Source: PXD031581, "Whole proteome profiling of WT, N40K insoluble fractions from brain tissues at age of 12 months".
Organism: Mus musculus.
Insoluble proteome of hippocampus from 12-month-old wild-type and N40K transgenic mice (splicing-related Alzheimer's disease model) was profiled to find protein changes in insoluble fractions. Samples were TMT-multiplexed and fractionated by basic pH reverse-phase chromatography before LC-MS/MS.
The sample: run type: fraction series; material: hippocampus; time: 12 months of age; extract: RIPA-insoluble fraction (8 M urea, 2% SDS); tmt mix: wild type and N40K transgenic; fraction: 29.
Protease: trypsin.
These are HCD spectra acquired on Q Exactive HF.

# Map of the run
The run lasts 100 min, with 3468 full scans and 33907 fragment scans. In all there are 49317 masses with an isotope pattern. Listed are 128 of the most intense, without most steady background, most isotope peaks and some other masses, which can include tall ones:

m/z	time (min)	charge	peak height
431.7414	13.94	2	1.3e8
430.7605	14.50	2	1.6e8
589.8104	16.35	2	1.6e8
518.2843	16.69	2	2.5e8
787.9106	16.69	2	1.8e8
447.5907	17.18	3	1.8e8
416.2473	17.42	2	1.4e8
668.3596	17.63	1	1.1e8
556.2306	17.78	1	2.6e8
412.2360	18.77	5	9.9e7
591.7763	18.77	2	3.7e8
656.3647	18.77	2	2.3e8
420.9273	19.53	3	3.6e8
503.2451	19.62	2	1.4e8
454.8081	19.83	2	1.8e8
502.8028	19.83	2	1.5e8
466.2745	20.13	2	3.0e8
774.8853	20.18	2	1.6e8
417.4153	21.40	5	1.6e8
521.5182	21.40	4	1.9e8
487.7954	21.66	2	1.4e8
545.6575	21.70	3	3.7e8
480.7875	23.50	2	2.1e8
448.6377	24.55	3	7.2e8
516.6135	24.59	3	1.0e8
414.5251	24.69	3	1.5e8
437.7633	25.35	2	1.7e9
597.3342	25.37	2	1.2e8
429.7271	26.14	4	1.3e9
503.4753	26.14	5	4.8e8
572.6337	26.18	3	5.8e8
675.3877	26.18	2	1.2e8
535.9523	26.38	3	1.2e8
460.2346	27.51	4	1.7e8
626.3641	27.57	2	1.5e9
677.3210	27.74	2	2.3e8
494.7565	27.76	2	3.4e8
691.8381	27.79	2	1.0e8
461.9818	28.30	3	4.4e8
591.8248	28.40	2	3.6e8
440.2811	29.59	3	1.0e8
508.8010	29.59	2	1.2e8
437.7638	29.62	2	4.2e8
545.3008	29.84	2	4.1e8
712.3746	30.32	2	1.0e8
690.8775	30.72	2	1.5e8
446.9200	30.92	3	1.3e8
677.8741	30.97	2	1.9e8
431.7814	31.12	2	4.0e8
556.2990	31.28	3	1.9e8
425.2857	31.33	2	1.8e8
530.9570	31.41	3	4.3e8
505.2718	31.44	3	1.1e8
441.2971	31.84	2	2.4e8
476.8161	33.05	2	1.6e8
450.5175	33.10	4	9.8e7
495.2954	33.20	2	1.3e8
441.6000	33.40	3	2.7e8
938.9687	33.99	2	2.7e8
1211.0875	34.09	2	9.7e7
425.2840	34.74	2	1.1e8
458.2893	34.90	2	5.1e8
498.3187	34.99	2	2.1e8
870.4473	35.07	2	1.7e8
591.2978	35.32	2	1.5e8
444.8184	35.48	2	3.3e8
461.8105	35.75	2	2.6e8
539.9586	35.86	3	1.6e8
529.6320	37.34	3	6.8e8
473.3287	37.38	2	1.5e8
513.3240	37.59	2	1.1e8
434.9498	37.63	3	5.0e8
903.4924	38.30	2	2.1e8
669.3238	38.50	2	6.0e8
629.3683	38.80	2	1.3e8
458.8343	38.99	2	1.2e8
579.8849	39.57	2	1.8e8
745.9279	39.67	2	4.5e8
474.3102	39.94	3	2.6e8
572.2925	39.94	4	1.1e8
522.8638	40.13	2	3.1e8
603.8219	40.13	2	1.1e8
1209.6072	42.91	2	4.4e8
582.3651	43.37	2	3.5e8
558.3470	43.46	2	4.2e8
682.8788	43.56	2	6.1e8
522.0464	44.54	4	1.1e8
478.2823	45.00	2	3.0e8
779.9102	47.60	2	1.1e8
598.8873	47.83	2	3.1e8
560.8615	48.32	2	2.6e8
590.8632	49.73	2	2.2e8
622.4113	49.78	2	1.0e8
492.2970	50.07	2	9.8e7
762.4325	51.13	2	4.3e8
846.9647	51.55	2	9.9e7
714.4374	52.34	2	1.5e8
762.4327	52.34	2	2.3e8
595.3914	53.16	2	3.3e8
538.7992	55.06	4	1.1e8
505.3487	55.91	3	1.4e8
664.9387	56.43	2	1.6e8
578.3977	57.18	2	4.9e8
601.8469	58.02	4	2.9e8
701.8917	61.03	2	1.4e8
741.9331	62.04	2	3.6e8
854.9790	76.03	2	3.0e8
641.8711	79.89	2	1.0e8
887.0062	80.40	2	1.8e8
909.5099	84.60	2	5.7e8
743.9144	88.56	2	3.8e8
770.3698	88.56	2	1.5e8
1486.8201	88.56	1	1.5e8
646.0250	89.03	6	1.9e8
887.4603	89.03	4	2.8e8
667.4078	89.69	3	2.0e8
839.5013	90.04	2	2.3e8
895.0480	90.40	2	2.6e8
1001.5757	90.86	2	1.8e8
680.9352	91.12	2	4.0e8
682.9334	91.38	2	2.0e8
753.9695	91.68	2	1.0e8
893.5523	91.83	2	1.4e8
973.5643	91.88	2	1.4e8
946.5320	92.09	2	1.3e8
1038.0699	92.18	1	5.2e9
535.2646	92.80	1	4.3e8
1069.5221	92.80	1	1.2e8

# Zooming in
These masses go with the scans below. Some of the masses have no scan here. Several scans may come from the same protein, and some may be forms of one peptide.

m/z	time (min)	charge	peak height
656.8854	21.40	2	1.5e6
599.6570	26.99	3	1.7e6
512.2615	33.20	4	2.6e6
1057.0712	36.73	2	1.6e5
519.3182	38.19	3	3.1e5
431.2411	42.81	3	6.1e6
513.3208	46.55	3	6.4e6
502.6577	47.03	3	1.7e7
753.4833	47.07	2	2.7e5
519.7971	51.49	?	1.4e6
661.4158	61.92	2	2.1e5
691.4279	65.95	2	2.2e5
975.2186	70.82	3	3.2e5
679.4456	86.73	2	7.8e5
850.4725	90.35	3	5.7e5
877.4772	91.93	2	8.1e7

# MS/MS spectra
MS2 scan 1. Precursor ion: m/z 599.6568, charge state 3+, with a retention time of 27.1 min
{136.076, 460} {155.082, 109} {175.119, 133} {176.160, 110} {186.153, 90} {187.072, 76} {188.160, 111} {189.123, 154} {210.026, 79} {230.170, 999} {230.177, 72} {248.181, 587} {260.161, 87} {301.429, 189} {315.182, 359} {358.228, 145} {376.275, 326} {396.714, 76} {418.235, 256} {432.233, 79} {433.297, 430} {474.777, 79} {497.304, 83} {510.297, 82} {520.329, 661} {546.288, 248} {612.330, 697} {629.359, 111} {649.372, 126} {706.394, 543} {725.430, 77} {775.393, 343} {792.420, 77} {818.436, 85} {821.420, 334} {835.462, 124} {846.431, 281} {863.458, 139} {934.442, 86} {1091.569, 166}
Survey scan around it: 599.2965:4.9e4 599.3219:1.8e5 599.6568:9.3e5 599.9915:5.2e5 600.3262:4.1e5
Best hit: [TMT6plex]-QRDYALDGESGK[TMT6plex] (0.99)
Peak annotations:
376.275,y1
433.297,y2
520.329,y3
649.372,y4
706.394,y5
821.420,y6
358.228,b1
629.359,b3
315.182,b3++
792.420,b4
396.714,b4++
863.458,b5
432.233,b5++
1091.569,b7
546.288,b7++
497.304,b2-NH3
612.330,b3-NH3
775.393,b4-NH3
846.431,b5-NH3
835.462,a5
187.072,int. GE
136.076,immonium Y
230.170,whole tag

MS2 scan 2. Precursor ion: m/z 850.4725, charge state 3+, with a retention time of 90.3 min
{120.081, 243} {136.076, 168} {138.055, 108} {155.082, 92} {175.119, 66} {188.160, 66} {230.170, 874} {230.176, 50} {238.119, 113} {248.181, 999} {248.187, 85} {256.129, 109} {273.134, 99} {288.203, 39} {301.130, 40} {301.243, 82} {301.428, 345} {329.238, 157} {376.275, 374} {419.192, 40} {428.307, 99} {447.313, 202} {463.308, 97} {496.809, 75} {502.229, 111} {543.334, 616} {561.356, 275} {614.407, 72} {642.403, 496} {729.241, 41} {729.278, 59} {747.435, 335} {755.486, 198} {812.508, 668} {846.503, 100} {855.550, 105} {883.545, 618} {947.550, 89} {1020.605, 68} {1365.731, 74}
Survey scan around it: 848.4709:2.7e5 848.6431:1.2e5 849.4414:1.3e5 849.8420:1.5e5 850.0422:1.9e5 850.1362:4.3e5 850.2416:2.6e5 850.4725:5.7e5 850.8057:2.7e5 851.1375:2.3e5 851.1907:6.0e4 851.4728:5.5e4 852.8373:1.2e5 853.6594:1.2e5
Best hit: [TMT6plex]-VVDVIGAHYPGTYTVWNAK[TMT6plex] selected as M+1 (0.99)
Peak annotations:
376.275,y1
447.313,y2
561.356,y3
747.435,y4
846.503,y5
947.550,y6
1365.731,y10
329.238,b1
428.307,b2
543.334,b3
642.403,b4
755.486,b5
812.508,b6
883.545,b7
1020.605,b8
301.243,a1
614.407,a4
855.550,a7
155.082,int. PG
238.119,int. PGT-H2O
256.129,int. PGT
273.134,int. HY-CO
301.130,int. HY
419.192,int. YPGT
136.076,immonium Y
230.170,whole tag

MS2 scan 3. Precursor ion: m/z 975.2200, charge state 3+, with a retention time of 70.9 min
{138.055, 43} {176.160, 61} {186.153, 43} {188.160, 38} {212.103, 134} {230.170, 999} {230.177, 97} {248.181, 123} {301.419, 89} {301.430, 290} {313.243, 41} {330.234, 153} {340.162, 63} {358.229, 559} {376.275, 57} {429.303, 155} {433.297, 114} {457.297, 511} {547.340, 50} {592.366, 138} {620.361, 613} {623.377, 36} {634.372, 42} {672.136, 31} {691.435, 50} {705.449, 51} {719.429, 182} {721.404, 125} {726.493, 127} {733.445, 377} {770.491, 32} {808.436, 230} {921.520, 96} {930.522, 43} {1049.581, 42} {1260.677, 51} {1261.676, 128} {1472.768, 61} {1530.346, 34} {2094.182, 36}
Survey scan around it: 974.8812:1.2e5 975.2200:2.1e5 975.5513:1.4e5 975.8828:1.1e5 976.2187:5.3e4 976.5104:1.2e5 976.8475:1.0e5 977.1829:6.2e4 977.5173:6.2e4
Best hit: [TMT6plex]-QVYIPTYK[TMT6plex]PNPNQISSSNGK[TMT6plex] selected as M+1 (0.80); else [TMT6plex]-QVYIPTYK[TMT6plex]PN[Deamidated]PNQISSSNGK[TMT6plex] (0.10); else [TMT6plex]-QVYIPTYK[TMT6plex]PNPN[Deamidated]QISSSNGK[TMT6plex] (0.05)
Deamidation and a 13C precursor both add about 1 Da.
Peak annotations (top candidate):
376.275,y1
433.297,y2
547.340,y3
634.372,y4
721.404,y5
808.436,y6
921.520,y7
1049.581,y8
1260.677,y10
358.229,b1
457.297,b2
620.361,b3
733.445,b4
330.234,a1
429.303,a2
592.366,a3
705.449,a4
212.103,int. PN
340.162,int. PNQ
719.429,int. PTYK[TMT6plex]
930.522,int. PTYK[TMT6plex]PN
230.170,whole tag
1261.676,y10 M+1

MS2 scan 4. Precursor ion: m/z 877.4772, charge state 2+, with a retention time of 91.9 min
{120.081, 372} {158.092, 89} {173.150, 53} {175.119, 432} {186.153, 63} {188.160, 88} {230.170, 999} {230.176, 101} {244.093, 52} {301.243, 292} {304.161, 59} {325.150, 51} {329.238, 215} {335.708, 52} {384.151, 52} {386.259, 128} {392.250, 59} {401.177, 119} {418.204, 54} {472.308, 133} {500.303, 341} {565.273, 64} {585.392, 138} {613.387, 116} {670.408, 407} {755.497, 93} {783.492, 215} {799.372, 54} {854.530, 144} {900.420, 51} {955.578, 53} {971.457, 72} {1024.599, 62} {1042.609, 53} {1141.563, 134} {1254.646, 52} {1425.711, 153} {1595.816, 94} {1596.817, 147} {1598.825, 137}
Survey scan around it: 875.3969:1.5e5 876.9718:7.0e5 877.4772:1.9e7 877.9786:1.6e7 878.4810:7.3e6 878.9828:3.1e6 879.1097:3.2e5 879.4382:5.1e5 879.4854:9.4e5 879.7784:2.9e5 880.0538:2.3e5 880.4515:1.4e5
Best hit: [TMT6plex]-VGNLGLATSFFNER (0.99)
Peak annotations:
175.119,y1
304.161,y2
418.204,y3
565.273,y4
799.372,y6
900.420,y7
971.457,y8
1141.563,y10
1254.646,y11
1425.711,y13
329.238,b1
386.259,b2
500.303,b3
613.387,b4
670.408,b5
783.492,b6
854.530,b7
955.578,b8
1042.609,b9
158.092,y1-NH3
401.177,y3-NH3
1024.599,b9-H2O
301.243,a1
472.308,a3
585.392,a4
755.497,a6
244.093,int. NE
120.081,immonium F
230.170,whole tag

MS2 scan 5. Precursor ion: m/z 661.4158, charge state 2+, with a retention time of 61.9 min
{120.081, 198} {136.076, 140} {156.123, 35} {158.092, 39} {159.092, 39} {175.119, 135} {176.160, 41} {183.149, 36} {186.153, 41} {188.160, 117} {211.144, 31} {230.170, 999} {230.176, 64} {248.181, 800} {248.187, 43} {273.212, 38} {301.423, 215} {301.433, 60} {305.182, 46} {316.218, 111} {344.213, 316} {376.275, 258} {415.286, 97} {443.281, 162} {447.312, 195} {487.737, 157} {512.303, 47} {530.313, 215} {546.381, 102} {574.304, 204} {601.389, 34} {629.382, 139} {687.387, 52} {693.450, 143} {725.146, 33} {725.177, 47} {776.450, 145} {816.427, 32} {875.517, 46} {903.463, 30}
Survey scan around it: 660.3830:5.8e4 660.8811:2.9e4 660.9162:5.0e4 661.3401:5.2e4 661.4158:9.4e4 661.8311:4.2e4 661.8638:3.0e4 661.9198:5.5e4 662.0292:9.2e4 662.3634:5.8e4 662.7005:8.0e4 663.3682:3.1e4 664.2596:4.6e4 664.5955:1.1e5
Best hit: [TMT6plex]-NVSVFVAK[TMT6plex] (0.99)
Peak annotations:
376.275,y1
447.312,y2
546.381,y3
693.450,y4
344.213,b1
443.281,b2
530.313,b3
629.382,b4
776.450,b5
875.517,b6
512.303,b3-H2O
316.218,a1
415.286,a2
601.389,a4
120.081,immonium F
230.170,whole tag

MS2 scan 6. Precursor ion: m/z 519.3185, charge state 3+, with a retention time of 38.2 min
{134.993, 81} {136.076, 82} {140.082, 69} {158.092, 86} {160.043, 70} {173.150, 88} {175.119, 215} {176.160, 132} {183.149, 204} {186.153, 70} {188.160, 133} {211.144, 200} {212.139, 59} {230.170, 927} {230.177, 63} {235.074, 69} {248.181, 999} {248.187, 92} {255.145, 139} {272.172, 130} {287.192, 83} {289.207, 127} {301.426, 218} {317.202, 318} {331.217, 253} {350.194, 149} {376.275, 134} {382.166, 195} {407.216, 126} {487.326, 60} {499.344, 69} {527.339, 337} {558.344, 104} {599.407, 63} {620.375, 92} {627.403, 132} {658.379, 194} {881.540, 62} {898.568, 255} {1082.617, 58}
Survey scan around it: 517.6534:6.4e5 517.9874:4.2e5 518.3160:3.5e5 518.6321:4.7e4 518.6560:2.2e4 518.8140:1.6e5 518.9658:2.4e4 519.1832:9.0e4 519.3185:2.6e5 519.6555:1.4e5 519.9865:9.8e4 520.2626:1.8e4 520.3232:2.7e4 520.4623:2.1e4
Best hit: unidentified

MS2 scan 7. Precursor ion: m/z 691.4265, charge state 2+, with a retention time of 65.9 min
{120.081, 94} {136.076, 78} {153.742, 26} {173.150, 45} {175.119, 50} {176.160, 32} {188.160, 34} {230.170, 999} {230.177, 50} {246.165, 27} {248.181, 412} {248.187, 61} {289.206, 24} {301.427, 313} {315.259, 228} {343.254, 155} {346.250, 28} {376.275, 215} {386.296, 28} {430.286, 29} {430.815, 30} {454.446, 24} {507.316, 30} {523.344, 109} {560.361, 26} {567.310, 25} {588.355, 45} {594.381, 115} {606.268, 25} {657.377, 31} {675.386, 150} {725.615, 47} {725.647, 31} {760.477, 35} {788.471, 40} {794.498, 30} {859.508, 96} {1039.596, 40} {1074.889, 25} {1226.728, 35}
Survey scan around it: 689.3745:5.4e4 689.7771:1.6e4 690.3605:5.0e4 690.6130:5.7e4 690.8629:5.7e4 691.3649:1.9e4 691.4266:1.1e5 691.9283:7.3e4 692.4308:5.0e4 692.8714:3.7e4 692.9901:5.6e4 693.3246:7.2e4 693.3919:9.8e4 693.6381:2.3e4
Best hit: [TMT6plex]-ISGTSIAFK[TMT6plex] (0.99)
Peak annotations:
376.275,y1
523.344,y2
594.381,y3
794.498,y5
1039.596,y8
343.254,b1
430.286,b2
588.355,b4
675.386,b5
788.471,b6
859.508,b7
657.377,b5-H2O
315.259,a1
560.361,a4
760.477,a6
120.081,immonium F
230.170,whole tag

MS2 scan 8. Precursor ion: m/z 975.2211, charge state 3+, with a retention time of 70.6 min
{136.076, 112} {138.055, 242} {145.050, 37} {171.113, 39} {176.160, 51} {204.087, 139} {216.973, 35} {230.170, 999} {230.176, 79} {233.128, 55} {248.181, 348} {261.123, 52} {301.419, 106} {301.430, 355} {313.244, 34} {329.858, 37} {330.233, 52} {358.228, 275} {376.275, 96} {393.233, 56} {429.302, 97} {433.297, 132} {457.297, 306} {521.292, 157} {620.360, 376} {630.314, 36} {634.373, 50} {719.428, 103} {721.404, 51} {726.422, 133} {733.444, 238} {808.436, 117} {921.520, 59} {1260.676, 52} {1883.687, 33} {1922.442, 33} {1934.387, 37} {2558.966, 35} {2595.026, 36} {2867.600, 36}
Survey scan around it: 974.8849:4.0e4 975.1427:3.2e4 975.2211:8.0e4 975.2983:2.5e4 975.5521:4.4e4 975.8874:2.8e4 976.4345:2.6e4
Best hit: [TMT6plex]-QVYIPTYK[TMT6plex]PNPNQISSSNGK[TMT6plex] selected as M+1 (0.95)
Peak annotations:
376.275,y1
433.297,y2
634.373,y4
721.404,y5
808.436,y6
921.520,y7
1260.676,y10
358.228,b1
457.297,b2
620.360,b3
733.444,b4
330.233,a1
429.302,a2
719.428,int. PTYK[TMT6plex]
136.076,immonium Y
230.170,whole tag

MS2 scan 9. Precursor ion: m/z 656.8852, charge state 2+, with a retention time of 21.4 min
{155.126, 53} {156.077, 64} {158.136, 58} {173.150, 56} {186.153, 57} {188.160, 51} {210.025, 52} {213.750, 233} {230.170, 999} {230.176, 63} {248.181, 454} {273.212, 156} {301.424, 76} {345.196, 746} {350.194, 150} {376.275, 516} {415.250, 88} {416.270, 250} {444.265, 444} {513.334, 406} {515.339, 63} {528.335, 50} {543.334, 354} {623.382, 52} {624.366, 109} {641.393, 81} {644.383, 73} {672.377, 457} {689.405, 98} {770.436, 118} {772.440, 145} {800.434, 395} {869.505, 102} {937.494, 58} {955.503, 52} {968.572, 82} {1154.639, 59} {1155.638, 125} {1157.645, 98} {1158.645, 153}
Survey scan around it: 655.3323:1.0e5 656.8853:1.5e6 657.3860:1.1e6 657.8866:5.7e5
Best hit: [TMT6plex]-DVVEQHK[TMT6plex] (0.99)
Peak annotations:
376.275,y1
513.334,y2
641.393,y3
770.436,y4
869.505,y5
968.572,y6
345.196,b1
444.265,b2
543.334,b3
672.377,b4
800.434,b5
937.494,b6
623.382,y3-H2O
624.366,y3-NH3
416.270,a2
515.339,a3
644.383,a4
772.440,a5
230.170,whole tag

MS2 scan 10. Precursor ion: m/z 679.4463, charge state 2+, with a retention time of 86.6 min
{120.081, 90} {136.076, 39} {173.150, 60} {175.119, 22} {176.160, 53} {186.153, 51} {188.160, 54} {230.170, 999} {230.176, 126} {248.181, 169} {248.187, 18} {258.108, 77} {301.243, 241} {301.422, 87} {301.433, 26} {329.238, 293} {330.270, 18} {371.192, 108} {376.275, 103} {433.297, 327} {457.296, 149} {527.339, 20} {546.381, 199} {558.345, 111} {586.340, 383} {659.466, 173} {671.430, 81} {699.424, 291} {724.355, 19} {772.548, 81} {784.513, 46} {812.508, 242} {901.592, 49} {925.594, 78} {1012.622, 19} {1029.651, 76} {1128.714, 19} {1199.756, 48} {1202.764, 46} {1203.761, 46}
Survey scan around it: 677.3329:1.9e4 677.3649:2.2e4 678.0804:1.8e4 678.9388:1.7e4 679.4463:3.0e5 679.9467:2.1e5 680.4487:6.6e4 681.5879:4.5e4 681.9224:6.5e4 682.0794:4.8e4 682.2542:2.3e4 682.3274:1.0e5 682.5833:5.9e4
Best hit: [TMT6plex]-VQELLLGK[TMT6plex] (0.99)
Peak annotations:
376.275,y1
433.297,y2
546.381,y3
659.466,y4
772.548,y5
901.592,y6
1029.651,y7
329.238,b1
457.296,b2
586.340,b3
699.424,b4
812.508,b5
925.594,b6
1012.622,y7-NH3
301.243,a1
558.345,a3
671.430,a4
784.513,a5
258.108,int. QE
371.192,int. QEL
230.170,whole tag

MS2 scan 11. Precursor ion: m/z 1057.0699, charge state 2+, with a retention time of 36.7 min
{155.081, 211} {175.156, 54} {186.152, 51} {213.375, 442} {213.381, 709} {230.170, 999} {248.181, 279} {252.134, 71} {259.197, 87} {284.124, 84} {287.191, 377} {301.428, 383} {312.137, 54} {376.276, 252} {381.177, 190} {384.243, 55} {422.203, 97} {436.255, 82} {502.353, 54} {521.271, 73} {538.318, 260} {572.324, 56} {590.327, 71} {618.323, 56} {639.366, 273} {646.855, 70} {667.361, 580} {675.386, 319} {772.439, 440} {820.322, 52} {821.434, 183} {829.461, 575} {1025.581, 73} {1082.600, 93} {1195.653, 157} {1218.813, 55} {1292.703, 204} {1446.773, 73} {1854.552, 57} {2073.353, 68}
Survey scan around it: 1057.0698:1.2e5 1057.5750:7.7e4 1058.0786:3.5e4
Best hit: [TMT6plex]-GPPGEPGPP[Oxidation]GPVGPP[Oxidation]GEK[TMT6plex] (0.75)
Peak annotations:
376.276,y1
675.386,y4
772.439,y5
829.461,y6
1025.581,y8
1082.600,y9
1195.653,y10
1292.703,y11
646.855,y11++
1446.773,y13
287.191,b1
384.243,b2
538.318,b4
667.361,b5
821.434,b7
259.197,a1
639.366,a5
155.081,int. PG
252.134,int. PPG
284.124,int. PGE
381.177,int. PPGE
422.203,int. PGPP[Oxidation]G
521.271,int. PP[Oxidation]GPVG
230.170,whole tag

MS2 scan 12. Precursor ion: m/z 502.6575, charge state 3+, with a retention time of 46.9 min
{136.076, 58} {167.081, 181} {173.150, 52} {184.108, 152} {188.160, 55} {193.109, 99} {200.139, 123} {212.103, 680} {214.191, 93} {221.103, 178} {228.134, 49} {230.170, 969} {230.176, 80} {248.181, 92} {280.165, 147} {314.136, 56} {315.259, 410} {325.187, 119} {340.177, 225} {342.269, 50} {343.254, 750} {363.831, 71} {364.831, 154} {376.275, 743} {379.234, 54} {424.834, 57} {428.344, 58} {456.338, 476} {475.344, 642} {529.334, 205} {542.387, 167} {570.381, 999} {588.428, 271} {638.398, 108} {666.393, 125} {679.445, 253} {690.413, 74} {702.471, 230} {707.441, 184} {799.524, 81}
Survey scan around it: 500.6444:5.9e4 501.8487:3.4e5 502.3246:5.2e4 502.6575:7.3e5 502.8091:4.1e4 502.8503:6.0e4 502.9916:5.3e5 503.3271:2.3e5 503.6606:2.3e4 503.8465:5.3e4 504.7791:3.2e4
Best hit: [TMT6plex]-ILNHPNIVK[TMT6plex] (0.99)
Peak annotations:
376.275,y1
475.344,y2
588.428,y3
702.471,y4
799.524,y5
343.254,b1
456.338,b2
570.381,b3
707.441,b4
690.413,b4-NH3
315.259,a1
428.344,a2
542.387,a3
679.445,a4
184.108,int. PN-CO
200.139,int. LN-CO
212.103,int. PN
228.134,int. LN
325.187,int. PNI
230.170,whole tag

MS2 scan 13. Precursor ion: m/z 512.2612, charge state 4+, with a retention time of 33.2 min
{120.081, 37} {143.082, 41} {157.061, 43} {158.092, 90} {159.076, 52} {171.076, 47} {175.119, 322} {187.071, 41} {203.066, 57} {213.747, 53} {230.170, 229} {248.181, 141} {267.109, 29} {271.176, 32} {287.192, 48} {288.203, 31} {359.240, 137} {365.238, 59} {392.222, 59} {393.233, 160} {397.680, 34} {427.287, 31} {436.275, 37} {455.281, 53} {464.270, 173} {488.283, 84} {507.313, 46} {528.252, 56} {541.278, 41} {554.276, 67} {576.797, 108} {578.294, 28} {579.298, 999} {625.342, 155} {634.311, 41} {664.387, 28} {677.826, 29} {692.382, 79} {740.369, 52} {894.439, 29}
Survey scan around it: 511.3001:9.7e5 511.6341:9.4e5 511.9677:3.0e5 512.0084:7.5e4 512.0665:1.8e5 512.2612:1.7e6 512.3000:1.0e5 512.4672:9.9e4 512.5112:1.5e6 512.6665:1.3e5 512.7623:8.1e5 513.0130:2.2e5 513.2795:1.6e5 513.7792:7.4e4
Best hit: [TMT6plex]-YADLSDAANRN[Deamidated]HEALR (0.95)
Peak annotations:
175.119,y1
288.203,y2
359.240,y3
488.283,y4
625.342,y5
740.369,y6
541.278,y9++
576.797,y10++
634.311,y11++
677.826,y12++
528.252,y14+++
393.233,b1
464.270,b2
579.298,b3
692.382,b4
894.439,b6
158.092,y1-NH3
271.176,y2-NH3
365.238,a1
436.275,a2
664.387,a4
143.082,int. AA
159.076,int. AD-CO
187.071,int. AD
203.066,int. SD
267.109,int. HE
230.170,whole tag

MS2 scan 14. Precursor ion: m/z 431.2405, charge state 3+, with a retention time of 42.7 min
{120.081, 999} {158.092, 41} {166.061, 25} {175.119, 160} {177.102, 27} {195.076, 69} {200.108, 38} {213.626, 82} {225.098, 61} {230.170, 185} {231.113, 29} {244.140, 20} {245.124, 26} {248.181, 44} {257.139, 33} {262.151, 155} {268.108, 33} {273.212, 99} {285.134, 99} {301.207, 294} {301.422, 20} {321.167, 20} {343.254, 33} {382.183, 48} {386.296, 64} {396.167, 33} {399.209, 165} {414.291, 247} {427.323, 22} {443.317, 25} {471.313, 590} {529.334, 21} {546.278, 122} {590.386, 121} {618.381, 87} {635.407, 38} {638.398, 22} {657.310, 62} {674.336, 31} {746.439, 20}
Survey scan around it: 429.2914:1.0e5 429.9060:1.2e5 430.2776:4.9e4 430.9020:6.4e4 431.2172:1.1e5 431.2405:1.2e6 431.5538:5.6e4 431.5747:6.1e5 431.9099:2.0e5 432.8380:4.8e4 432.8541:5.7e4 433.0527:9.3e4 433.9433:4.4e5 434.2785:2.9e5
Best hit: [TMT6plex]-ALGFQFHSR (0.99)
Peak annotations:
175.119,y1
262.151,y2
399.209,y3
200.108,y3++
546.278,y4
674.336,y5
301.207,b1
414.291,b2
471.313,b3
618.381,b4
746.439,b5
158.092,y1-NH3
244.140,y2-H2O
245.124,y2-NH3
382.183,y3-NH3
657.310,y5-NH3
273.212,a1
386.296,a2
443.317,a3
590.386,a4
225.098,int. HS
257.139,int. FH-CO
285.134,int. FH
120.081,immonium F
230.170,whole tag

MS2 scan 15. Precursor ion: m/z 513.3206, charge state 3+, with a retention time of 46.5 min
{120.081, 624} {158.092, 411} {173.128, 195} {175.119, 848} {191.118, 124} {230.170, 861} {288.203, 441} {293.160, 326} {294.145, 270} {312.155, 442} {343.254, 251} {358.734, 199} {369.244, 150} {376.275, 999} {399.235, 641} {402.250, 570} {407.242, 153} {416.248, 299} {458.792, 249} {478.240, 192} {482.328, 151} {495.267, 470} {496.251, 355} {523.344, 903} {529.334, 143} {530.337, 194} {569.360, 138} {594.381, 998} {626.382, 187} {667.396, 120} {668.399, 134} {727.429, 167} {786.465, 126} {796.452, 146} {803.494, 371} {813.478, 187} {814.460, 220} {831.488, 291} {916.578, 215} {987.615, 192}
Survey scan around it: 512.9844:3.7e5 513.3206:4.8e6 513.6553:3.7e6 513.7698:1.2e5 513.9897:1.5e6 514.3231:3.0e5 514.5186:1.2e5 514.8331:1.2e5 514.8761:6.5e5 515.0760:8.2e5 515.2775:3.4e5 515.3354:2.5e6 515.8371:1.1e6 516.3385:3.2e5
Compared with scan 7, this peptide measures about 156.10 Da heavier. Recurring here: that scan's y1, y2 and y3. Shifted by that mass: that scan's b5 to 831.488 (b6 here).
Best hit: [TMT6plex]-RISGTSIAFK[TMT6plex] (0.90)
Peak annotations:
376.275,y1
523.344,y2
594.381,y3
831.488,b6
416.248,b6++
482.328,b2-NH3
569.360,b3-NH3
626.382,b4-NH3
727.429,b5-NH3
813.478,b6-H2O
814.460,b6-NH3
407.242,b6-H2O++
803.494,a6
120.081,immonium F
230.170,whole tag

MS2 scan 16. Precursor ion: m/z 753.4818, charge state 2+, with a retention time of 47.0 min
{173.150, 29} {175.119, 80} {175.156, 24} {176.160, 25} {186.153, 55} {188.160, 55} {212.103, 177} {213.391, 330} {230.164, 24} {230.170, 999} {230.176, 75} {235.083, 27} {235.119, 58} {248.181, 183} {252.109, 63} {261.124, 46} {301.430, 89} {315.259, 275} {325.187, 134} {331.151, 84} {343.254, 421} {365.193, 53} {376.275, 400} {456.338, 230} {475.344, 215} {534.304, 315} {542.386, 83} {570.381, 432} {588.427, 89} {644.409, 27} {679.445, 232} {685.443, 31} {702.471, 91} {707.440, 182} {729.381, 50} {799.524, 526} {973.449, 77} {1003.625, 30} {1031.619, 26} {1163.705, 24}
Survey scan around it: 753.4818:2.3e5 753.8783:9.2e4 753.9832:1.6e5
The same neutral mass as scan 12, in a different charge state and at about the same time. Recurring here: scan 12's b2, b3, b4, y1, y2, y3, y4 and y5.
Best hit: [TMT6plex]-ILNHPNIVK[TMT6plex] (0.99)
Peak annotations:
376.275,y1
475.344,y2
588.427,y3
702.471,y4
799.524,y5
1163.705,y8
343.254,b1
456.338,b2
570.381,b3
707.440,b4
1031.619,b7
685.443,y4-NH3
315.259,a1
542.386,a3
679.445,a4
1003.625,a7
212.103,int. PN
235.119,int. HP
252.109,int. NH
325.187,int. PNI
365.193,int. LNH
230.170,whole tag

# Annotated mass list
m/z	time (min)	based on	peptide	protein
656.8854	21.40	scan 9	[TMT6plex]-DVVEQHK[TMT6plex]	Trim3 (or a close relative)
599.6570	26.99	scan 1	[TMT6plex]-QRDYALDGESGK[TMT6plex]	Srp68
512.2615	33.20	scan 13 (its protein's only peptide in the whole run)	[TMT6plex]-YADLSDAANRN[Deamidated]HEALR	Prph (rests on one peptide)
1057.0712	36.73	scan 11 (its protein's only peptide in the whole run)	[TMT6plex]-GPPGEPGPP[Oxidation]GPVGPP[Oxidation]GEK[TMT6plex] (uncertain)	C1ql3, if the peptide is right (rests on one peptide)
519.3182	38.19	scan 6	unlabelled	-
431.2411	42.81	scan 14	[TMT6plex]-ALGFQFHSR	Timm44
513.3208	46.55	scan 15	[TMT6plex]-RISGTSIAFK[TMT6plex]	Mark3 (or a close relative)
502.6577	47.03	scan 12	[TMT6plex]-ILNHPNIVK[TMT6plex]	Mark3 (or a close relative)
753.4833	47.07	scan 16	[TMT6plex]-ILNHPNIVK[TMT6plex]	Mark3 (or a close relative)
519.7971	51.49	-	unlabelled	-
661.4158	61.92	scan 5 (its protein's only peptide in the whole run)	[TMT6plex]-NVSVFVAK[TMT6plex]	Pxmp2 (rests on one peptide)
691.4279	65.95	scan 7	[TMT6plex]-ISGTSIAFK[TMT6plex]	Mark3 (or a close relative)
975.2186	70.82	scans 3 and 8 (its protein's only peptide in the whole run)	[TMT6plex]-QVYIPTYK[TMT6plex]PNPNQISSSNGK[TMT6plex] selected as M+1	Mta3 (rests on one peptide)
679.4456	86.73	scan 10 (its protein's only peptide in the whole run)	[TMT6plex]-VQELLLGK[TMT6plex]	Rnf112 (rests on one peptide)
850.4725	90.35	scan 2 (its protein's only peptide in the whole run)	[TMT6plex]-VVDVIGAHYPGTYTVWNAK[TMT6plex] selected as M+1	Galc (rests on one peptide)
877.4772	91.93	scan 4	[TMT6plex]-VGNLGLATSFFNER	Ddx3x (or a close relative)

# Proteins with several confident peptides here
- Scans 7, 12, 15 and 16: 3 peptides of MAP/microtubule affinity-regulating kinase 3 (Mark3, Q03141). These scans cover residues 109-117 and 732-741 of its 753 residues. Each could also come from a close relative.